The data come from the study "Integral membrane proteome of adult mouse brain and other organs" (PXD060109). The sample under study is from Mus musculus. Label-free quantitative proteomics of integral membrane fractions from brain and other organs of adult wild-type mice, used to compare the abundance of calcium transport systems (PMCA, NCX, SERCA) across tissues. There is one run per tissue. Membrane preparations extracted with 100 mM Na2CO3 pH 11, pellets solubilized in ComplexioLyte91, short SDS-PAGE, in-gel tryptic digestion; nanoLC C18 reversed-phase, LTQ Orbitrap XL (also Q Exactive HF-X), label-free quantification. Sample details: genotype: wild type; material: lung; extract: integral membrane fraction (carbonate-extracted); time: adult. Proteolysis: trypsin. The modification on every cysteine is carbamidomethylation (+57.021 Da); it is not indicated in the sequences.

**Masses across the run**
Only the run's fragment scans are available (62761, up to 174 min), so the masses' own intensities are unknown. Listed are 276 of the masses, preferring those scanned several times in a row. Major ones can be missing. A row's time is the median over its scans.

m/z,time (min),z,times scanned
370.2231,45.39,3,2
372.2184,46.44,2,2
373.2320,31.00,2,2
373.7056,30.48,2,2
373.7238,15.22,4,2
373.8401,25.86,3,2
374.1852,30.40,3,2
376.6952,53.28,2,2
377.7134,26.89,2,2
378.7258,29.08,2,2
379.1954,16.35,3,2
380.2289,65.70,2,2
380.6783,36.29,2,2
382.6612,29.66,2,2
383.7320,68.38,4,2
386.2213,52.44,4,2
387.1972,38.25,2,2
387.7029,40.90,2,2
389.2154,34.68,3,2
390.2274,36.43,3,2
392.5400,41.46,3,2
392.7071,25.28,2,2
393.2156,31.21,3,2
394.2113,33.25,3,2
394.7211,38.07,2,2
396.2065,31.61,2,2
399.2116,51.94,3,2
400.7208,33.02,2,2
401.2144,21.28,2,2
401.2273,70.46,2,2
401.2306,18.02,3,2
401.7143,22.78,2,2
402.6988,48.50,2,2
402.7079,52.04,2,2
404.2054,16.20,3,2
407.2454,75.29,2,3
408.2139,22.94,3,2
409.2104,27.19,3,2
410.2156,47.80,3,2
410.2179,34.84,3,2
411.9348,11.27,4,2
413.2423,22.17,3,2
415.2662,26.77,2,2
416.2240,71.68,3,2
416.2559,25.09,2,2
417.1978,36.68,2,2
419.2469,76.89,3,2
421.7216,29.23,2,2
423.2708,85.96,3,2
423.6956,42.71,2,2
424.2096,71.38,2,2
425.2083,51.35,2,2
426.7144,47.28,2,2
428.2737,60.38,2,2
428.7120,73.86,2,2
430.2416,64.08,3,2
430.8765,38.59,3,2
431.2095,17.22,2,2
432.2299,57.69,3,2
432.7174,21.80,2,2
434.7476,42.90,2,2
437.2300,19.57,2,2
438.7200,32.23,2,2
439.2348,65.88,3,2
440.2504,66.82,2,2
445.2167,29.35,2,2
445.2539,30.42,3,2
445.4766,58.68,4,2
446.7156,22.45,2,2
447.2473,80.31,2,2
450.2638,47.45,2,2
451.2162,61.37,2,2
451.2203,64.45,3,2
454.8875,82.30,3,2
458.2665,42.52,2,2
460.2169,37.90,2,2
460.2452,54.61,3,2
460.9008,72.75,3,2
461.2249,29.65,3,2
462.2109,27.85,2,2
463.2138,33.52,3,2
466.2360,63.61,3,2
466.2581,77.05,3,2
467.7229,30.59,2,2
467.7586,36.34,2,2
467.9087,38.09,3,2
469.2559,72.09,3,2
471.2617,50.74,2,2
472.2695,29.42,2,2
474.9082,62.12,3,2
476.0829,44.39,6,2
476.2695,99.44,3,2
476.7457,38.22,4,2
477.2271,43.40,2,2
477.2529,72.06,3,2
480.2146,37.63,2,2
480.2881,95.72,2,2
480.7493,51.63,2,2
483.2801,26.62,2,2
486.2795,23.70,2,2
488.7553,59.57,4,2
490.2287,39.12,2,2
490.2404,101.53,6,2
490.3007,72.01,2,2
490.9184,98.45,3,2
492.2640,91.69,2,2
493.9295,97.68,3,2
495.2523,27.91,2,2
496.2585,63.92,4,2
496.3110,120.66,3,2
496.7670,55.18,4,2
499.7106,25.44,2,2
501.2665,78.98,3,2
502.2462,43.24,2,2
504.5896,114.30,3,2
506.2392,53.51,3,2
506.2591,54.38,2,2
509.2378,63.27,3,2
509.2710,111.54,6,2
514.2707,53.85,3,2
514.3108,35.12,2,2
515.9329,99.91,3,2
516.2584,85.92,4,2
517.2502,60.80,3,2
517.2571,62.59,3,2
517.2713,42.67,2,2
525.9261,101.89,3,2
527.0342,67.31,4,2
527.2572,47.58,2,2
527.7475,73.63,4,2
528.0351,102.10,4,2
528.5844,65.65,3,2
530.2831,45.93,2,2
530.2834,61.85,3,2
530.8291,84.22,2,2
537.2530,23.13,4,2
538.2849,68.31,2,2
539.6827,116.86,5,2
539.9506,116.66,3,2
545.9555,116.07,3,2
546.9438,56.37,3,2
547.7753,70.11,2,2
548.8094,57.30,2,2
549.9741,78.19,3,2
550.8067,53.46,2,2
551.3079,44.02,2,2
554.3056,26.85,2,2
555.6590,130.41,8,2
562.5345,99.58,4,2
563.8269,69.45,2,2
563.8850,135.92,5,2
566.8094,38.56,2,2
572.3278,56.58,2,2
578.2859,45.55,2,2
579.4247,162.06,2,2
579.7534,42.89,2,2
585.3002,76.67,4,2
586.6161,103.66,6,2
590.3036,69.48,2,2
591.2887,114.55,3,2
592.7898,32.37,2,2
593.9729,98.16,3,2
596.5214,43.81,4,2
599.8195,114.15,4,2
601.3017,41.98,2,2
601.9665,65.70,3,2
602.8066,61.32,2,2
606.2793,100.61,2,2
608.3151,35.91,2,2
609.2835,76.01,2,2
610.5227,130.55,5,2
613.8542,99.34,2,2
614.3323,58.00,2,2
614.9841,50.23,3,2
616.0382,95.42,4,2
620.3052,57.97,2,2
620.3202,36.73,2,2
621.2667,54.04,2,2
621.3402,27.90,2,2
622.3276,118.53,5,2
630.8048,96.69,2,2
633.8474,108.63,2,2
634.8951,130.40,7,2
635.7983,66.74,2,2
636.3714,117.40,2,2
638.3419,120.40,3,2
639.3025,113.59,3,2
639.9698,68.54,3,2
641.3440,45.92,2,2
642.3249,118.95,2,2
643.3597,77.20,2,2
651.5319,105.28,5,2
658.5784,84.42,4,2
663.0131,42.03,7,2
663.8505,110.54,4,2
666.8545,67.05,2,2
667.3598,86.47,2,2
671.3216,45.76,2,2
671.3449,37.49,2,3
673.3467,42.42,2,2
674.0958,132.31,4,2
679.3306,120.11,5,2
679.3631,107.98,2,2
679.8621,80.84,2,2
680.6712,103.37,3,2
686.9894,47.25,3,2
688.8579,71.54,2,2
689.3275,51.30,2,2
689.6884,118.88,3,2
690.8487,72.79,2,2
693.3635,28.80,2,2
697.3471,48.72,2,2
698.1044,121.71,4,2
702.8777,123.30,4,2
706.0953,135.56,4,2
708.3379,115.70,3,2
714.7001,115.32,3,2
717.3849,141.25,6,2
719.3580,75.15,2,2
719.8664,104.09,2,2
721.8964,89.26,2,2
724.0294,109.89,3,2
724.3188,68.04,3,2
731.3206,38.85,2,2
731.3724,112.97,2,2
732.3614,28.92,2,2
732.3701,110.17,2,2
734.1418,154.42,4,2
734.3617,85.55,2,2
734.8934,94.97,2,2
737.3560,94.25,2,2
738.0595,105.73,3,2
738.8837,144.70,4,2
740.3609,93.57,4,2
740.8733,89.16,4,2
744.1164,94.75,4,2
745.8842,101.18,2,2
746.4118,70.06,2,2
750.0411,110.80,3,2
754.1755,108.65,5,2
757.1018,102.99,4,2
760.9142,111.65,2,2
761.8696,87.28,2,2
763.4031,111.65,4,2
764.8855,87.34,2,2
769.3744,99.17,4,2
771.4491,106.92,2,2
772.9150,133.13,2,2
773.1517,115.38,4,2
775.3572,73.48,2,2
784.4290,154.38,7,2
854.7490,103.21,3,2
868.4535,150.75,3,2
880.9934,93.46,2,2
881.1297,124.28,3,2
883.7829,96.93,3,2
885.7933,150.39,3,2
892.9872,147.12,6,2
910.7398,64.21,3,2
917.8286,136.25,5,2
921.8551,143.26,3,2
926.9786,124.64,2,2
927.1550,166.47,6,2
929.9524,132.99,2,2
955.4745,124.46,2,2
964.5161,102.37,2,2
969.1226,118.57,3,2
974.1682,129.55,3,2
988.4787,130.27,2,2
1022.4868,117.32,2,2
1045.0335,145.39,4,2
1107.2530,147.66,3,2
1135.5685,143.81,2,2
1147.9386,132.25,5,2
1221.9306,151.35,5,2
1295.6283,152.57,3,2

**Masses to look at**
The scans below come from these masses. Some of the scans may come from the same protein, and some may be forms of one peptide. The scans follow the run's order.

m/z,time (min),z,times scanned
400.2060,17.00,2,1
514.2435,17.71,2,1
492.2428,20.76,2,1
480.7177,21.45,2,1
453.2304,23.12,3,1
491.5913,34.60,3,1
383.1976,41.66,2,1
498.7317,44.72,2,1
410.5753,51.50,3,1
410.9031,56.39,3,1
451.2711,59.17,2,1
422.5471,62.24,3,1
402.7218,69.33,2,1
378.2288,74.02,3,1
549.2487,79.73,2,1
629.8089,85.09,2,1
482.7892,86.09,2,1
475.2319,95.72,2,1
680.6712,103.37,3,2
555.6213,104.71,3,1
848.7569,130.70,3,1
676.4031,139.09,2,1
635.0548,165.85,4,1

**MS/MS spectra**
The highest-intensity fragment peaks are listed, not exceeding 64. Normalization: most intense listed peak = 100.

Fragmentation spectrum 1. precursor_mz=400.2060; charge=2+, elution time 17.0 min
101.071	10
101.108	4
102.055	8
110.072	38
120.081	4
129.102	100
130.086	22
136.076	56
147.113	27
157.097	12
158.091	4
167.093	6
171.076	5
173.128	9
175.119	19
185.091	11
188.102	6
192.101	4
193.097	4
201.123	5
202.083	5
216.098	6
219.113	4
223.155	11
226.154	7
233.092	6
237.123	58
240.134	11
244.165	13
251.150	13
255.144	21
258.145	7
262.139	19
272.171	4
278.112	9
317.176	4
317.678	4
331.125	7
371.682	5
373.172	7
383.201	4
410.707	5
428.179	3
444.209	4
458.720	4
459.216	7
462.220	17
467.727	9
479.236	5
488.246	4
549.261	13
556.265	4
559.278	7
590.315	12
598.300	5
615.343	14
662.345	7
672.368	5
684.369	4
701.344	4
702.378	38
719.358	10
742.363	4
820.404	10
Labelled peaks: -
First choice: no peptide assigned

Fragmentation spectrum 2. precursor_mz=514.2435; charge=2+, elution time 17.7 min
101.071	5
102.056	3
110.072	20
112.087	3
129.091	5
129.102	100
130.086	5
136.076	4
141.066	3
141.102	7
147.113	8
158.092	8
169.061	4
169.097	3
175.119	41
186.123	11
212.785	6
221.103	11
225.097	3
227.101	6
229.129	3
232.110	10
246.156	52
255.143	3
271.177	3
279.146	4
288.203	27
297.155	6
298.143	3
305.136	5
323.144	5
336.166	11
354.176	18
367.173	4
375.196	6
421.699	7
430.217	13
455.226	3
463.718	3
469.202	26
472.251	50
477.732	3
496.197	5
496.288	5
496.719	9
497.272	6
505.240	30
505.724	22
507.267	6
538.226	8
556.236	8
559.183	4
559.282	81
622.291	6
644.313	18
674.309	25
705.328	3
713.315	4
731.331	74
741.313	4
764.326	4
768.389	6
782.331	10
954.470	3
Labelled peaks:
m/z 175.12: y1 +R
m/z 246.16: y2 +A
m/z 375.20: y3 +E
m/z 472.25: y4 +P
m/z 559.28: y5 +S
m/z 674.31: y6 +D
m/z 731.33: y7 +G
m/z 430.22: y8^2+ +K
m/z 169.06: b2 +(pyro)-QG
m/z 297.16: b3 +K
m/z 354.18: b4 +G
m/z 469.20: b5 +D
m/z 556.24: b6 +S
m/z 782.33: b8 +PE
m/z 158.09: y1-17
m/z 229.13: y2-17
m/z 455.23: y4-17
m/z 713.32: y7-18
m/z 421.70: y8-17^2+
m/z 279.15: b3-18
m/z 336.17: b4-18
m/z 538.23: b6-18
m/z 764.33: b8-18
m/z 141.07: a2
m/z 505.24: precursor-18^2+
m/z 186.12: internal-GK
m/z 227.10: internal-PE
m/z 101.07: imm Q
m/z 102.06: imm E
m/z 112.09: imm R-17
First choice: (pyro)-QGKGDSPEAR (very strong, 99%)
Protein: Vinculin (Vcl, Q64727)

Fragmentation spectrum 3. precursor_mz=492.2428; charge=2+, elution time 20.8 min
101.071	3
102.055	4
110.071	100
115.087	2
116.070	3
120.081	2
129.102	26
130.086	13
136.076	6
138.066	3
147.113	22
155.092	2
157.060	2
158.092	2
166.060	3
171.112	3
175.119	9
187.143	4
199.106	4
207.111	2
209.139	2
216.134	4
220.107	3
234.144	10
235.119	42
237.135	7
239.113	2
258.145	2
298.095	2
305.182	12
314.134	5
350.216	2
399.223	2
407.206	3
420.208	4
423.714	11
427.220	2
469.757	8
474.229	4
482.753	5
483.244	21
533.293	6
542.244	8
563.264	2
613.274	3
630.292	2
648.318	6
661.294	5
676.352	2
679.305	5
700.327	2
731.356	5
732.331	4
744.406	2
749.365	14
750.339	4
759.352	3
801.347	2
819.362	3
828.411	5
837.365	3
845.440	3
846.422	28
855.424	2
Labelled peaks:
m/z 147.11: y1 +K
m/z 234.14: y2 +S
m/z 305.18: y3 +A
m/z 420.21: y4 +D
m/z 533.29: y5 +L
m/z 648.32: y6 +D
m/z 749.37: y7 +T
m/z 846.42: y8 +P
m/z 423.71: y8^2+
m/z 235.12: b2 +HP
m/z 679.31: b6
m/z 750.34: b7 +A
m/z 837.37: b8 +S
m/z 129.10: y1-18
m/z 130.09: y1-17
m/z 216.13: y2-18
m/z 258.15: y5-18^2+
m/z 731.36: y7-18
m/z 828.41: y8-18
m/z 661.29: b6-18
m/z 732.33: b7-18
m/z 819.36: b8-18
m/z 171.11: internal-PT-28
m/z 199.11: internal-PT
m/z 314.13: internal-PTD
m/z 427.22: internal-PTDL
m/z 542.24: internal-PTDLD
m/z 110.07: imm H
First choice: HPTDLDASK (very strong, 99%)
Protein: Creatine kinase S-type, mitochondrial (Ckmt2, Q6P8J7)

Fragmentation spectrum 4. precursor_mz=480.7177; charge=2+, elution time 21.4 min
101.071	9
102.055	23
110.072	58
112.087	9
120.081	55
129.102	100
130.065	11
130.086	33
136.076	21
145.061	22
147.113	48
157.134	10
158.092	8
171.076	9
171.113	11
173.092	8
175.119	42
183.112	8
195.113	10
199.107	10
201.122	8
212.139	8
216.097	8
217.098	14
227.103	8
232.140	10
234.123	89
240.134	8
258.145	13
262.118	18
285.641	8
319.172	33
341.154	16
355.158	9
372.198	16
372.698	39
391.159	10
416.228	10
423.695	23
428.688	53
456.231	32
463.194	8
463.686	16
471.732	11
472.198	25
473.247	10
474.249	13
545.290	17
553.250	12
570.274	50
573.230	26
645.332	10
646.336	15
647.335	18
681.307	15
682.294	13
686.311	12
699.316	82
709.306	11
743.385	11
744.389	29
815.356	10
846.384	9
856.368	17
Labelled peaks:
m/z 175.12: y1 +R
m/z 232.14: y2 +G
m/z 319.17: y3 +S
m/z 456.23: y4 +H
m/z 570.27: y5 +N
m/z 285.64: y5^2+
m/z 699.32: y6 +E
m/z 846.38: y7 +F
m/z 423.70: y7^2+
m/z 262.12: b2 +NF
m/z 391.16: b3 +E
m/z 158.09: y1-17
m/z 553.25: y5-17
m/z 681.31: y6-18
m/z 682.29: y6-17
m/z 341.15: y6-18^2+
m/z 234.12: a2
m/z 145.06: internal-SG
m/z 102.06: imm E
m/z 110.07: imm H
m/z 112.09: imm R-17
m/z 120.08: imm F
First choice: NFENHSGR (very strong, 99%)
Protein: Vinculin (Vcl, Q64727)

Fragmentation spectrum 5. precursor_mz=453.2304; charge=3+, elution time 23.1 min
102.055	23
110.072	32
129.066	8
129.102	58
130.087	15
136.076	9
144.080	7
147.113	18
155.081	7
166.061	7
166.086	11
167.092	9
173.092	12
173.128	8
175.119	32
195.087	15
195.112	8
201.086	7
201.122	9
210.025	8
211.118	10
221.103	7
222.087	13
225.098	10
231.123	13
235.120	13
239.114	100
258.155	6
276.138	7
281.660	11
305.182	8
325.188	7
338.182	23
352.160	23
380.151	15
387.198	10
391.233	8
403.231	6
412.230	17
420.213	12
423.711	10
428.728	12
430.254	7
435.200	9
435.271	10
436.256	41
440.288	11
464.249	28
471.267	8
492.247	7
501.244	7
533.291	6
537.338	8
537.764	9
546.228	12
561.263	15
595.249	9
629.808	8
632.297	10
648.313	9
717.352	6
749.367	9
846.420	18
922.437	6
Relative to scan 3, the neutral mass is about 374.20 Da heavier. Shared peaks include scan 3's y1, y3, y4, y5, y6, y7, y8 and y8^2+.
Labelled peaks:
m/z 147.11: y1 +K
m/z 305.18: y3 +AS
m/z 420.21: y4 +D
m/z 533.29: y5 +L
m/z 648.31: y6 +D
m/z 749.37: y7 +T
m/z 846.42: y8 +P
m/z 423.71: y8^2+
m/z 492.25: y9^2+ +H
m/z 629.81: y11^2+ +M(ox)K
m/z 129.10: y1-18
m/z 130.09: y1-17
m/z 110.07: imm H
First choice: VM(ox)KHPTDLDASK (very strong, 99%)
Protein: Creatine kinase S-type, mitochondrial (Ckmt2, Q6P8J7)

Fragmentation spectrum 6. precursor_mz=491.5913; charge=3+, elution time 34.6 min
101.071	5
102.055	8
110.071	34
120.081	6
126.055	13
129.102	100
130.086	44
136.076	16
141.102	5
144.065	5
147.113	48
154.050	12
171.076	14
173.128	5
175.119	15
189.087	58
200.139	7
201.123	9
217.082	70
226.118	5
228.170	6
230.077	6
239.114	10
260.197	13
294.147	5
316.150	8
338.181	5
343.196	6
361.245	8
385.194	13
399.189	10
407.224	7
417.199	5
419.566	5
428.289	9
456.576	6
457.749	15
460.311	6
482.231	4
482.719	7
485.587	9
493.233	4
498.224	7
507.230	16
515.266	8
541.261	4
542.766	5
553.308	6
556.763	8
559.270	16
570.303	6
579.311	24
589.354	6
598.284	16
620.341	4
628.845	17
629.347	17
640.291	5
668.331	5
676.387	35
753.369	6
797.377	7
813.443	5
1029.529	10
Labelled peaks:
m/z 147.11: y1 +K
m/z 260.20: y2 +L
m/z 361.25: y3 +T
m/z 460.31: y4 +V
m/z 589.35: y5 +E
m/z 676.39: y6 +S
m/z 813.44: y7 +H
m/z 407.22: y7^2+
m/z 457.75: y8^2+ +T
m/z 1029.53: y9 +D
m/z 515.27: y9^2+
m/z 579.31: y10^2+ +K
m/z 628.85: y11^2+ +V
m/z 419.57: y11^3+
m/z 217.08: b2 +SE
m/z 316.15: b3 +V
m/z 559.27: b5 +KD
m/z 797.38: b7 +TH
m/z 399.19: b7^2+
m/z 507.23: b9^2+ +SE
m/z 556.76: b10^2+ +V
m/z 129.10: y1-18
m/z 130.09: y1-17
m/z 570.30: y10-18^2+
m/z 541.26: b5-18
m/z 498.22: b9-18^2+
m/z 598.28: b11-18^2+
m/z 189.09: a2
m/z 485.59: precursor-18^3+
m/z 173.13: internal-VT-28
m/z 201.12: internal-VT
m/z 228.17: internal-VK
m/z 239.11: internal-TH
m/z 343.20: internal-VKD
m/z 417.20: internal-SEVT
m/z 482.23: internal-KDTH
m/z 102.06: imm E
m/z 110.07: imm H
m/z 629.35: y11^2+ isotope
First choice: SEVKDTHSEVTLK (very strong, 99%)
Protein: Inhibitor of nuclear factor kappa-B kinase-interacting protein (Ikbip, Q9DBZ1)

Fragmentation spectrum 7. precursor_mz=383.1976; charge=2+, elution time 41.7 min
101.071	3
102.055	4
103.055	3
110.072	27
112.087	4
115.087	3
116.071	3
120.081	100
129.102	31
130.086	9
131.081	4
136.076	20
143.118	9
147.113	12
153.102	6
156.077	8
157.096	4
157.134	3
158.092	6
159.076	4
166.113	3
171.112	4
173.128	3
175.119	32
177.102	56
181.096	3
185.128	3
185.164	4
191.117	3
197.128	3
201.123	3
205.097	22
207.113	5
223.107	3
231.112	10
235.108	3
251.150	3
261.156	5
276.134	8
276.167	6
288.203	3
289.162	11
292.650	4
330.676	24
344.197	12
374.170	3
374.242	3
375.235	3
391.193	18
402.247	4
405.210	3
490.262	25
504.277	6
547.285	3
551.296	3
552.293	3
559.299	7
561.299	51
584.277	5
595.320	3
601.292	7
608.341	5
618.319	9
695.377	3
Labelled peaks:
m/z 175.12: y1 +R
m/z 391.19: y3 +SE
m/z 490.26: y4 +V
m/z 561.30: y5 +A
m/z 205.10: b2 +GF
m/z 276.13: b3 +A
m/z 158.09: y1-17
m/z 374.17: y3-17
m/z 177.10: a2
m/z 143.12: internal-AV-28
m/z 171.11: internal-AV
m/z 405.21: internal-FAVS
m/z 102.06: imm E
m/z 112.09: imm R-17
m/z 120.08: imm F
First choice: GFAVSER (weak, 50%); alternatively another sequence or form (weak, 50%)
Protein: Isochorismatase domain-containing protein 1 (Isoc1, Q91V64), if the peptide is right

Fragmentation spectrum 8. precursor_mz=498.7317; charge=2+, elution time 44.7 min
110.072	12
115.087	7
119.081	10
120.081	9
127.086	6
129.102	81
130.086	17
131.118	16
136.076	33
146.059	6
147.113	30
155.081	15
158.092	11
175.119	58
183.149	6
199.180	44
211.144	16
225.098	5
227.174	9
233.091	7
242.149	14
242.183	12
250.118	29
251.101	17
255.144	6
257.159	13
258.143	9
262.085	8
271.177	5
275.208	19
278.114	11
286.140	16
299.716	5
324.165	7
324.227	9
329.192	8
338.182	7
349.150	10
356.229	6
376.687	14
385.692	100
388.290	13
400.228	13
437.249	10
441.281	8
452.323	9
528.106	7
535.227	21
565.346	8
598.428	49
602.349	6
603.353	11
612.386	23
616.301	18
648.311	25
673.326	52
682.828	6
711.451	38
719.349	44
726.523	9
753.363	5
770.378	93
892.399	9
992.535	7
Labelled peaks:
m/z 175.12: y1 +R
m/z 535.23: y4 +ACE
m/z 648.31: y5 +I
m/z 719.35: y6 +A
m/z 278.11: b2 +NY
m/z 349.15: b3 +A
m/z 158.09: y1-17
m/z 250.12: a2
m/z 136.08: imm Y
First choice: NYAIACER (very strong, 99%)
Protein: Protein O-mannosyl-transferase TMEM260 (Tmem260, Q8BMD6)
Probable co-eluting peptide: ILPGSEAGPR [z=2] - b2 227.17, b3 324.23, y3 329.19, y4 400.23, y6 616.30, y7 673.33, y8 770.38

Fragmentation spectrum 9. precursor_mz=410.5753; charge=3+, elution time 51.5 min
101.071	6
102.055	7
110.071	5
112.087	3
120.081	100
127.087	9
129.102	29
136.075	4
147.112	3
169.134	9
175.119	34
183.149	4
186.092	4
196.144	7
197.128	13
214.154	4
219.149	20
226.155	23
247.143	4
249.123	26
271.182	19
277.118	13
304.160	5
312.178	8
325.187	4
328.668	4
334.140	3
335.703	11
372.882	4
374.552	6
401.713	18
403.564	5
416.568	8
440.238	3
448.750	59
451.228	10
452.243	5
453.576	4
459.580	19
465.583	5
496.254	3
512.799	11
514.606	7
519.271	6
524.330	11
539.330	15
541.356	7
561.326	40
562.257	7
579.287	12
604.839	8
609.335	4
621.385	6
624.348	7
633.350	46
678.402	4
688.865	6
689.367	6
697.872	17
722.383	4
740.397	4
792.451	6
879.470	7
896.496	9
Labelled peaks:
m/z 175.12: y1 +R
m/z 312.18: y2 +H
m/z 524.33: y4 +IV
m/z 621.39: y5 +P
m/z 678.40: y6 +G
m/z 792.45: y7 +N
m/z 372.88: y10^3+ +PVQ
m/z 609.34: b6
m/z 452.24: y8-17^2+
m/z 689.37: b7-17
m/z 183.15: a2
m/z 101.07: imm Q
m/z 110.07: imm H
m/z 112.09: imm R-17
First choice: LPVQNGPIVHR (strong, 90%)
Protein: Synaptojanin-2-binding protein (Synj2bp, Q9D6K5)

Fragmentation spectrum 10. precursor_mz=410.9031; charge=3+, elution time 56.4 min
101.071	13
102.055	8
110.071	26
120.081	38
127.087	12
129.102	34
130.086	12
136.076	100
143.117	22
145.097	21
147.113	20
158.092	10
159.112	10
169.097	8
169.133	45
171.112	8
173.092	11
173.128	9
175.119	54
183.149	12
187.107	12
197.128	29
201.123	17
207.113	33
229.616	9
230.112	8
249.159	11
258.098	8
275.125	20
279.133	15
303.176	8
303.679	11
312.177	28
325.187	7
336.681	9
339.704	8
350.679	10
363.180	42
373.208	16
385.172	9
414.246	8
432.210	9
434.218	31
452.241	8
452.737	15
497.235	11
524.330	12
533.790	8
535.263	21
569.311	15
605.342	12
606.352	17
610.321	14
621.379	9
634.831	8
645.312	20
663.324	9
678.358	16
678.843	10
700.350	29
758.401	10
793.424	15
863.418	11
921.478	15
Against scan 9, this peptide measures about 0.98 Da heavier. Shared peaks include scan 9's y1, y2, y4 and y5. Shifted by that mass, divided by the ion's charge: scan 9's b6 to 610.32, y7 to 793.42, y10^3+ to 373.21.
Labelled peaks:
m/z 175.12: y1 +R
m/z 312.18: y2 +H
m/z 524.33: y4 +IV
m/z 621.38: y5 +P
m/z 339.70: y6^2+ +G
m/z 793.42: y7 +N(deam)
m/z 921.48: y8 +Q
m/z 373.21: y10^3+ +PV
m/z 610.32: b6
m/z 158.09: y1-17
m/z 452.74: y8-17^2+
m/z 183.15: a2
m/z 101.07: imm Q
m/z 110.07: imm H
First choice: LPVQN(deam)GPIVHR (very strong, 98%)
Protein: Synaptojanin-2-binding protein (Synj2bp, Q9D6K5)

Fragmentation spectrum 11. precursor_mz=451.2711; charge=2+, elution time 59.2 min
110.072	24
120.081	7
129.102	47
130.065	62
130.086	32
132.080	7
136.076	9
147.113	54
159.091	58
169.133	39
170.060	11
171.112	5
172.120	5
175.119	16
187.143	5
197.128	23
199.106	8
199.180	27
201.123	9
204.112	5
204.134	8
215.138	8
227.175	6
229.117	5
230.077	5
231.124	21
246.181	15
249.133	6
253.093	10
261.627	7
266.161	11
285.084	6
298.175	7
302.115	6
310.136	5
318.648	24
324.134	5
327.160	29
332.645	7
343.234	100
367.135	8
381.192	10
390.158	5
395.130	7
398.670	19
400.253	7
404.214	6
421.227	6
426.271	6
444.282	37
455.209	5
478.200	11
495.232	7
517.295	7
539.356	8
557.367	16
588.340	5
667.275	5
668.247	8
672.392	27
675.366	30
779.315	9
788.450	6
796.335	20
Labelled peaks:
m/z 147.11: y1 +K
m/z 204.13: y2 +G
m/z 404.21: y4 +AE
m/z 517.30: y5 +L
m/z 588.34: y6 +A
m/z 675.37: y7 +S
m/z 788.45: y8 +L
m/z 227.18: b2 +IL
m/z 129.10: y1-18
m/z 130.09: y1-17
m/z 199.18: a2
First choice: ILSALAEGK (very strong, 99%)
Protein: ATP-binding cassette sub-family C member 3 (Abcc3, B2RX12)

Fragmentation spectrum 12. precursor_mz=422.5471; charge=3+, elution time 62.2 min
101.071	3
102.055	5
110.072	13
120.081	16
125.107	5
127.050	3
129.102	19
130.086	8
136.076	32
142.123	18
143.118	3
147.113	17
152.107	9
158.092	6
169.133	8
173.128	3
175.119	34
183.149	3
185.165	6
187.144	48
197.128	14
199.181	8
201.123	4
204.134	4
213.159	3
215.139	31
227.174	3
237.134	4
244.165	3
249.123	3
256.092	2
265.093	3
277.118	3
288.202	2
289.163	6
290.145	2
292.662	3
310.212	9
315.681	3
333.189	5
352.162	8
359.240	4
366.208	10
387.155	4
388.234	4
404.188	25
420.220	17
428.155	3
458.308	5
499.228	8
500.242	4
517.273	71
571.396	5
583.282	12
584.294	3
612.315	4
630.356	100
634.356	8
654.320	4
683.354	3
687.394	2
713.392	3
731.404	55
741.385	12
Labelled peaks:
m/z 175.12: y1 +R
m/z 333.19: y3 +SA
m/z 420.22: y4 +S
m/z 583.28: y5 +Y
m/z 654.32: y6 +A
m/z 237.13: b2 +VH
m/z 352.16: b3 +D
m/z 499.23: b4 +F
m/z 612.32: b5 +I
m/z 683.35: b6 +A
m/z 158.09: y1-17
m/z 110.07: imm H
m/z 120.08: imm F
m/z 136.08: imm Y
First choice: VHDFIAYSSAR (very strong, 99%)
Protein: Inhibitor of nuclear factor kappa-B kinase-interacting protein (Ikbip, Q9DBZ1)
Probable co-eluting peptide: LTILNDR [z=2] - b2 215.14, y2 290.15, y3 404.19, y4 517.27, y5 630.36, y6 731.40

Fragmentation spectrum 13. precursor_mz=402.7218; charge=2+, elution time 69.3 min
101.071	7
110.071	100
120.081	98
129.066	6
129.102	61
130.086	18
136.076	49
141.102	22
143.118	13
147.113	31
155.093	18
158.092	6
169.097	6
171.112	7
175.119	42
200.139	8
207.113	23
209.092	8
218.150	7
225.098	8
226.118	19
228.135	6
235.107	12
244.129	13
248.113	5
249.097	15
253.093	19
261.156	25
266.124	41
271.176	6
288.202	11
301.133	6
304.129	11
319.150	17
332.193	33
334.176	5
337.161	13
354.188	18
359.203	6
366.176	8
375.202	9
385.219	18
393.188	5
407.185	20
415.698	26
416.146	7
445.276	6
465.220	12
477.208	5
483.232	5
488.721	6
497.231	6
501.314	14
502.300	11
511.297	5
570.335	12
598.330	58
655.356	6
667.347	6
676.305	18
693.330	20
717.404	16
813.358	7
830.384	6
Labelled peaks: -
First choice: unidentified
Part of the spectrum fits: HQAQIDHYLGLANK [z=4] - y1 147.11, y2 261.16, b2 266.12, y3 332.19, b3 337.16, y4 445.28, b4 465.22, y5 502.30, b6 693.33

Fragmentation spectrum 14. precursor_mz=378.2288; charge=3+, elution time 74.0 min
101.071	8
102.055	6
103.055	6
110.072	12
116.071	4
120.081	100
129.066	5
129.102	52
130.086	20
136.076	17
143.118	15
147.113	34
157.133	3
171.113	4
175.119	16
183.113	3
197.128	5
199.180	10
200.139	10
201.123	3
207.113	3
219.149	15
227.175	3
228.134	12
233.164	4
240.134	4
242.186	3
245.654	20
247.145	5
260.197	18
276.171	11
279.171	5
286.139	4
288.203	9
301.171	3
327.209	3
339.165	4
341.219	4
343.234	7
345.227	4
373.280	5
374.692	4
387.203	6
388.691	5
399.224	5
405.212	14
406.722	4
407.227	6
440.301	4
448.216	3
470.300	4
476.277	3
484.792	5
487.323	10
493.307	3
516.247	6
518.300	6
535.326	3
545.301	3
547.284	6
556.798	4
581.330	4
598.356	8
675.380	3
Labelled peaks:
m/z 147.11: y1 +K
m/z 260.20: y2 +I
m/z 373.28: y3 +L
m/z 487.32: y4 +N
m/z 493.31: y8^2+
m/z 276.17: b2 +FK
m/z 405.21: b3 +E
m/z 518.30: b4 +I
m/z 129.10: y1-18
m/z 130.09: y1-17
m/z 242.19: y2-18
m/z 470.30: y4-17
m/z 598.36: y5-17
m/z 484.79: y8-17^2+
m/z 387.20: b3-18
m/z 199.18: internal-LI-28
m/z 200.14: internal-NL-28
m/z 227.18: internal-LI
m/z 228.13: internal-NL
m/z 341.22: internal-NLI
m/z 101.07: imm Q
m/z 102.06: imm E
m/z 120.08: imm F
First choice: FKEIQNLIK (very strong, 99%)
Protein: Isochorismatase domain-containing protein 1 (Isoc1, Q91V64)

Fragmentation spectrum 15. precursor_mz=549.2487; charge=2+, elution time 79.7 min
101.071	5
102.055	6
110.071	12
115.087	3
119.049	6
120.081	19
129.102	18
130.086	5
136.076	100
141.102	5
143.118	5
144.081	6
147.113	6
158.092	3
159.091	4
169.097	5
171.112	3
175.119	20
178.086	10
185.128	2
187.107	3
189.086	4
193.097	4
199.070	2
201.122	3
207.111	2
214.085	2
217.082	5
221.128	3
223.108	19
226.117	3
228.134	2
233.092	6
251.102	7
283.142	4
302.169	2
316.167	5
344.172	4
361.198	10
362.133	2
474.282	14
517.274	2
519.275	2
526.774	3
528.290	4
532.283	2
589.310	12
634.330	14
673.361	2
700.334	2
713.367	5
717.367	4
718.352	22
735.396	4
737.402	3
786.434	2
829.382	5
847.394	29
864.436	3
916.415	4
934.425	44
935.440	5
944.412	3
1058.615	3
Labelled peaks:
m/z 175.12: y1 +R
m/z 361.20: y2 +W
m/z 474.28: y3 +I
m/z 589.31: y4 +D
m/z 718.35: y5 +E
m/z 847.39: y6 +E
m/z 934.43: y7 +S
m/z 251.10: b2 +YS
m/z 158.09: y1-17
m/z 344.17: y2-17
m/z 829.38: y6-18
m/z 916.42: y7-18
m/z 233.09: b2-18
m/z 362.13: b3-18
m/z 223.11: a2
m/z 189.09: internal-SE-28
m/z 199.07: internal-SE-18
m/z 217.08: internal-SE
m/z 102.06: imm E
m/z 136.08: imm Y
m/z 159.09: imm W
First choice: YSEEDIWR (very strong, 99%)
Protein: ATP-binding cassette sub-family C member 3 (Abcc3, B2RX12)

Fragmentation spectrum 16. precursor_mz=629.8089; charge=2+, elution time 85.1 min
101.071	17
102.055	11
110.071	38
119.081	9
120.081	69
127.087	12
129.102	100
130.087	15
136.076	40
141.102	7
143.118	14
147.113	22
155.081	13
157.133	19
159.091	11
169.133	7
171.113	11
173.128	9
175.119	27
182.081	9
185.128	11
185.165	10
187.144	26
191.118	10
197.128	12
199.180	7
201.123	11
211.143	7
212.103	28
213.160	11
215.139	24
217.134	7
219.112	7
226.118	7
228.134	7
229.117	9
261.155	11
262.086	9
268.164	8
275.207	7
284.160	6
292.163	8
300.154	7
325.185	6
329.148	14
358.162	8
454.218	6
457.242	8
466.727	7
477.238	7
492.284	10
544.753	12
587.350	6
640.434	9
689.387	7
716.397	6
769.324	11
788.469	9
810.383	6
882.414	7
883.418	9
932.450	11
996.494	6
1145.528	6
Labelled peaks:
m/z 182.08: y1 +Y
m/z 329.15: y2 +F
m/z 457.24: y3 +K
m/z 544.75: y8^2+
m/z 1145.53: y9 +G
m/z 171.11: b2 +LG
m/z 268.16: b3 +P
m/z 143.12: a2
m/z 101.07: imm Q
m/z 102.06: imm E
m/z 120.08: imm F
m/z 136.08: imm Y
First choice: LGPNEQYKFY (moderate, 80%); alternatively another sequence or form (very weak, 20%)
Protein: Cytochrome c oxidase subunit NDUFA4 (Ndufa4, Q62425), if the peptide is right

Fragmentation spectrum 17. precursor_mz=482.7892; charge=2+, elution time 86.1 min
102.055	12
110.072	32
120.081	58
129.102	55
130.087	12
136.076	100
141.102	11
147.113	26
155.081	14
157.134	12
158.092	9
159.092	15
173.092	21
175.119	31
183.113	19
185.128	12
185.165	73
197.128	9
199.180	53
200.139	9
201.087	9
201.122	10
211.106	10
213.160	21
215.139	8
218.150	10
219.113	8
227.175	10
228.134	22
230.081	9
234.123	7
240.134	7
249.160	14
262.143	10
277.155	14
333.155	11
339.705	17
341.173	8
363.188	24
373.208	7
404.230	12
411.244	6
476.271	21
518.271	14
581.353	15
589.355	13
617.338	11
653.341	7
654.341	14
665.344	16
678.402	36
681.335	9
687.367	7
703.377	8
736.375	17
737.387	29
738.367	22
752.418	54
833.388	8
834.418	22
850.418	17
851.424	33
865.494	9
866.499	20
Labelled peaks:
m/z 147.11: y1 +K
m/z 262.14: y2 +D
m/z 363.19: y3 +T
m/z 476.27: y4 +L
m/z 589.36: y5 +L
m/z 752.42: y6 +Y
m/z 213.16: b2 +LV
m/z 129.10: y1-18
m/z 130.09: y1-17
m/z 185.17: a2
m/z 136.08: imm Y
First choice: LVYLLTDK (very strong, 99%)
Protein: Probable phospholipid-transporting ATPase IIB (Atp9b, P98195)

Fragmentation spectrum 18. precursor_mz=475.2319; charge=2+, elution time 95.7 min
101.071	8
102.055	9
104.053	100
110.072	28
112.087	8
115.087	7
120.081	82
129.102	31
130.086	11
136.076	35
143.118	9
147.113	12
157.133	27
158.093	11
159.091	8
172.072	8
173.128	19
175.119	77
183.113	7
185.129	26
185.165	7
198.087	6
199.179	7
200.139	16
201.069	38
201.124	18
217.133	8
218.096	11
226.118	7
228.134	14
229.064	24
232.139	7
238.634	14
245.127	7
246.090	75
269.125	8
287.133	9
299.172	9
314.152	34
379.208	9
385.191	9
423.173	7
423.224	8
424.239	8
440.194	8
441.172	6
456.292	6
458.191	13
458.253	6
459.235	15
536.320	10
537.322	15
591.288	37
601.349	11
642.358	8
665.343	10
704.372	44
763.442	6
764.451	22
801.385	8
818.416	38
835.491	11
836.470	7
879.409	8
Labelled peaks:
m/z 175.12: y1 +R
m/z 232.14: y2 +G
m/z 379.21: y3 +F
m/z 238.63: y4^2+ +P
m/z 591.29: y5 +D
m/z 704.37: y6 +L
m/z 818.42: y7 +N
m/z 246.09: b2 +MN
m/z 158.09: y1-17
m/z 458.25: y4-18
m/z 459.24: y4-17
m/z 801.39: y7-17
m/z 229.06: b2-17
m/z 218.10: a2
m/z 200.14: internal-NL-28
m/z 217.13: internal-PF-28
m/z 228.13: internal-NL
m/z 245.13: internal-PF
m/z 104.05: imm M
m/z 112.09: imm R-17
m/z 120.08: imm F
First choice: MNLDPFGR (very strong, 99%)
Protein: ATP-binding cassette sub-family C member 3 (Abcc3, B2RX12)

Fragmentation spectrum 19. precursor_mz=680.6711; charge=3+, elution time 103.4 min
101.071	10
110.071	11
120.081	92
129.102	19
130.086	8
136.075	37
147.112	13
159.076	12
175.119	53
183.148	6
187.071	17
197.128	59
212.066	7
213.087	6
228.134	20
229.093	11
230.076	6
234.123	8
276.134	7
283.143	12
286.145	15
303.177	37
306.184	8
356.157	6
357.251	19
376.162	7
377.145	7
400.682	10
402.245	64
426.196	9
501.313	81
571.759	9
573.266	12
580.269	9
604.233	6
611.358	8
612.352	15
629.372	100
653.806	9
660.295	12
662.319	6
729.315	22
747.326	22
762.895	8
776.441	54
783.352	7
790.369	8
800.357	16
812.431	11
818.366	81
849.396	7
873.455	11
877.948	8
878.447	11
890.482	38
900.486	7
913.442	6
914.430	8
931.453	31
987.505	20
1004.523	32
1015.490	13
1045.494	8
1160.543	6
Labelled peaks: -
First choice: unknown

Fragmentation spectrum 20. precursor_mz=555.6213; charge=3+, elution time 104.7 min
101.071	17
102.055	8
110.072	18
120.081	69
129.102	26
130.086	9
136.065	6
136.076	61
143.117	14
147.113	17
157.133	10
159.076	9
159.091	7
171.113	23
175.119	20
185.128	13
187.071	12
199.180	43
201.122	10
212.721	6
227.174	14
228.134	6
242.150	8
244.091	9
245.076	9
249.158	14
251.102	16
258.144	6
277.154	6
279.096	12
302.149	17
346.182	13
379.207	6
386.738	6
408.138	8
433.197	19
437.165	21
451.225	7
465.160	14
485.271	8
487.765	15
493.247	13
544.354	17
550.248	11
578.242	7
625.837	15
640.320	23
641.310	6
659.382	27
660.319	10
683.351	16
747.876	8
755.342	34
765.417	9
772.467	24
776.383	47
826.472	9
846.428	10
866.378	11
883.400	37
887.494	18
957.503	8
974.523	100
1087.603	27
Labelled peaks:
m/z 147.11: y1 +K
m/z 544.35: y4 +QLR
m/z 659.38: y5 +D
m/z 772.47: y6 +L
m/z 386.74: y6^2+
m/z 887.49: y7 +D
m/z 974.52: y8 +S
m/z 487.77: y8^2+
m/z 1087.60: y9 +I
m/z 625.84: y10^2+ +Y
m/z 683.35: y11^2+ +D
m/z 747.88: y12^2+ +E
m/z 776.38: y13^2+ +G
m/z 171.11: b2 +IG
m/z 578.24: b5 +EDY
m/z 129.10: y1-18
m/z 130.09: y1-17
m/z 957.50: y8-17
m/z 143.12: a2
m/z 550.25: a5
m/z 159.08: internal-GE-28
m/z 187.07: internal-GE
m/z 201.12: internal-IS
m/z 242.15: internal-QL
m/z 244.09: internal-DQ
m/z 245.08: internal-ED
m/z 249.16: internal-YI-28
m/z 251.10: internal-DY-28
m/z 277.15: internal-YI
m/z 279.10: internal-DY
m/z 408.14: internal-EDY
m/z 465.16: internal-GEDY
m/z 101.07: imm Q
m/z 102.06: imm E
m/z 136.08: imm Y
First choice: IGEDYISDLDQLRK (very strong, 99%)
Protein: Glycogen phosphorylase, muscle form (Pygm, Q9WUB3)
Probable co-eluting peptide: LLQDFFNGR [z=2] - y1 175.12, b2 227.17, y3 346.18, y4 493.25, y5 640.32, y6 755.34, y7 883.40

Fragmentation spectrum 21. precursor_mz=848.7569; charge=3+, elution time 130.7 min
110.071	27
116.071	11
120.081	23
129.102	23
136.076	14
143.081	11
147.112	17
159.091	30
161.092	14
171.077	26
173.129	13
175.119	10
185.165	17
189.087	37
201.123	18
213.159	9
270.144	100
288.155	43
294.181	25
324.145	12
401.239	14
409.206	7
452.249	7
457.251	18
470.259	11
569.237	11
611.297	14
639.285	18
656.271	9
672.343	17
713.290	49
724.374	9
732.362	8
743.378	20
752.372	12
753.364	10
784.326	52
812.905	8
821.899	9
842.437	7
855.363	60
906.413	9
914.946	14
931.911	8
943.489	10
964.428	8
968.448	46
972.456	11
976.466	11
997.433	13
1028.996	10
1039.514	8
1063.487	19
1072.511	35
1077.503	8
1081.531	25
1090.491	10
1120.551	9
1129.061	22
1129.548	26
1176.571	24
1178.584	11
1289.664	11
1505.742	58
Labelled peaks:
m/z 147.11: y1 +K
m/z 294.18: y2 +F
m/z 409.21: y3 +D
m/z 569.24: y4 +C
m/z 656.27: y5 +S
m/z 713.29: y6 +G
m/z 784.33: y7 +A
m/z 855.36: y8 +A
m/z 968.45: y9 +L
m/z 1081.53: y10 +L
m/z 1505.74: y14
m/z 753.36: y14^2+
m/z 821.90: y15^2+ +H
m/z 914.95: y16^2+ +W
m/z 972.46: y17^2+ +D
m/z 1029.00: y18^2+ +L
m/z 1072.51: y19^2+ +S
m/z 1129.06: y20^2+ +L
m/z 1178.58: y21^2+ +V
m/z 189.09: b2 +ST
m/z 288.16: b3 +V
m/z 401.24: b4 +L
m/z 1039.51: b9
m/z 732.36: b13^2+
m/z 129.10: y1-18
m/z 1120.55: y20-17^2+
m/z 171.08: b2-18
m/z 270.14: b3-18
m/z 470.26: b5-18
m/z 161.09: a2
m/z 143.08: internal-AA
m/z 173.13: internal-TV-28
m/z 185.17: internal-VL-28
m/z 201.12: internal-TV
m/z 213.16: internal-VL
m/z 324.15: internal-WH
m/z 110.07: imm H
m/z 120.08: imm F
m/z 159.09: imm W
First choice: STVLSLDWHPNNVLLAAGSCDFK (very strong, 99%)
Protein: Actin-related protein 2/3 complex subunit 1B (Arpc1b, Q9WV32) (or a close relative)

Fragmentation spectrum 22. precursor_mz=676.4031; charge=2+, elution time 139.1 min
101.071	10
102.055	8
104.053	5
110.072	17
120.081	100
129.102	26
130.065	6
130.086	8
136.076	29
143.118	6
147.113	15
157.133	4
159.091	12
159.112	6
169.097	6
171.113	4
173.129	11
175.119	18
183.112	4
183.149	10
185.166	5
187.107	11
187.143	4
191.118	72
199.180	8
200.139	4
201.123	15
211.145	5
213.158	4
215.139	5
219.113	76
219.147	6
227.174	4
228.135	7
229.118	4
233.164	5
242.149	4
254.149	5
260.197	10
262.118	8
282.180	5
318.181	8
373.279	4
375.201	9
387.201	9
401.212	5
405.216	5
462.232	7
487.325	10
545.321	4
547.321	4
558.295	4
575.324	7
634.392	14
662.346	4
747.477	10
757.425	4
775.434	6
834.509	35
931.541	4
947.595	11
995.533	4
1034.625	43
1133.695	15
Labelled peaks:
m/z 147.11: y1 +K
m/z 260.20: y2 +L
m/z 373.28: y3 +I
m/z 487.33: y4 +N
m/z 634.39: y5 +F
m/z 747.48: y6 +L
m/z 834.51: y7 +S
m/z 947.60: y8 +L
m/z 1034.63: y9 +S
m/z 1133.70: y10 +V
m/z 219.11: b2 +AF
m/z 318.18: b3 +V
m/z 405.22: b4 +S
m/z 129.10: y1-18
m/z 130.09: y1-17
m/z 387.20: b4-18
m/z 191.12: a2
m/z 159.11: internal-VS-28
m/z 169.10: internal-VS-18
m/z 173.13: internal-SL-28
m/z 183.11: internal-SL-18
m/z 187.11: internal-VS
m/z 199.18: internal-IL-28
m/z 200.14: internal-NI-28
m/z 201.12: internal-SL
m/z 227.17: internal-IL
m/z 228.14: internal-NI
m/z 262.12: internal-FN
m/z 375.20: internal-LFN
m/z 462.23: internal-SLFN
m/z 120.08: imm F
First choice: AFVSLSLFNILK (very strong, 99%)
Protein: ATP-binding cassette sub-family C member 3 (Abcc3, B2RX12)

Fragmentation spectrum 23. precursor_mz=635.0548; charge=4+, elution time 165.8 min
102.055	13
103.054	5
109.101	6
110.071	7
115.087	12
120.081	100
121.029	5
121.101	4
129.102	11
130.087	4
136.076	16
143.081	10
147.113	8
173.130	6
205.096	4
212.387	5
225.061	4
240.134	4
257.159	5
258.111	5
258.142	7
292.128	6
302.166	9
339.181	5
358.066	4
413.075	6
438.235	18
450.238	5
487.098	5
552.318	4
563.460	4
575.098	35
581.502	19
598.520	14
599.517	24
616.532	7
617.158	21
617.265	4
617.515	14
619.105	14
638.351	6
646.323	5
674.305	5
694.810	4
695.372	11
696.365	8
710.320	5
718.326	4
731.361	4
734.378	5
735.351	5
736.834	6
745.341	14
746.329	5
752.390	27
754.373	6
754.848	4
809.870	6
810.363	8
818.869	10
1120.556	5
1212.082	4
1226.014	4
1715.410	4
Labelled peaks: -
First choice: no confident match

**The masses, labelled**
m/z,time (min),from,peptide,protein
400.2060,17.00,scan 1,unknown,-
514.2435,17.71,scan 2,(pyro)-QGKGDSPEAR,Vcl
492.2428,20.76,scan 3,HPTDLDASK,Ckmt2
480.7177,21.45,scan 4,NFENHSGR,Vcl
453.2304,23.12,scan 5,VM(ox)KHPTDLDASK,Ckmt2
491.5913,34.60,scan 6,SEVKDTHSEVTLK,Ikbip
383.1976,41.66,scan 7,GFAVSER (only a guess),"Isoc1, if the peptide is right"
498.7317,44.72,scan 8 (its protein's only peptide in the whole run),NYAIACER,Tmem260 (rests on one peptide)
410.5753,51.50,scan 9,LPVQNGPIVHR,Synj2bp
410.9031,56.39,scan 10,LPVQN(deam)GPIVHR,Synj2bp
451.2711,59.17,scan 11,ILSALAEGK,Abcc3
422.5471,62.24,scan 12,VHDFIAYSSAR,Ikbip
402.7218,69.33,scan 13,unknown,-
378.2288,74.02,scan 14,FKEIQNLIK,Isoc1
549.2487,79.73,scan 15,YSEEDIWR,Abcc3
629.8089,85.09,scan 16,LGPNEQYKFY (uncertain),"Ndufa4, if the peptide is right"
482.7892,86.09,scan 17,LVYLLTDK,Atp9b
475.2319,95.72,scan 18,MNLDPFGR,Abcc3
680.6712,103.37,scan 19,unknown,-
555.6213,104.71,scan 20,IGEDYISDLDQLRK,Pygm
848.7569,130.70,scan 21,STVLSLDWHPNNVLLAAGSCDFK,Arpc1b (or a close relative)
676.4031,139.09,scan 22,AFVSLSLFNILK,Abcc3
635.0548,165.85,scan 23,unknown,-

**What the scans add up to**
- Scans 2 and 4: 2 peptides of Vinculin (Vcl, Q64727). These scans cover residues 451-460 and 632-639 of its 1066 residues.
- Scans 3 and 5: 2 peptides of Creatine kinase S-type, mitochondrial (Ckmt2, Q6P8J7). These scans cover residues 138-149 of its 419 residues.
- Scans 6 and 12: 2 peptides of Inhibitor of nuclear factor kappa-B kinase-interacting protein (Ikbip, Q9DBZ1). These scans cover residues 172-184 and 345-355 of its 373 residues.
- Scans 11, 15, 18 and 22: 4 peptides of ATP-binding cassette sub-family C member 3 (Abcc3, B2RX12). These scans cover residues 156-164, 567-578 and 1378-1393 of its 1523 residues.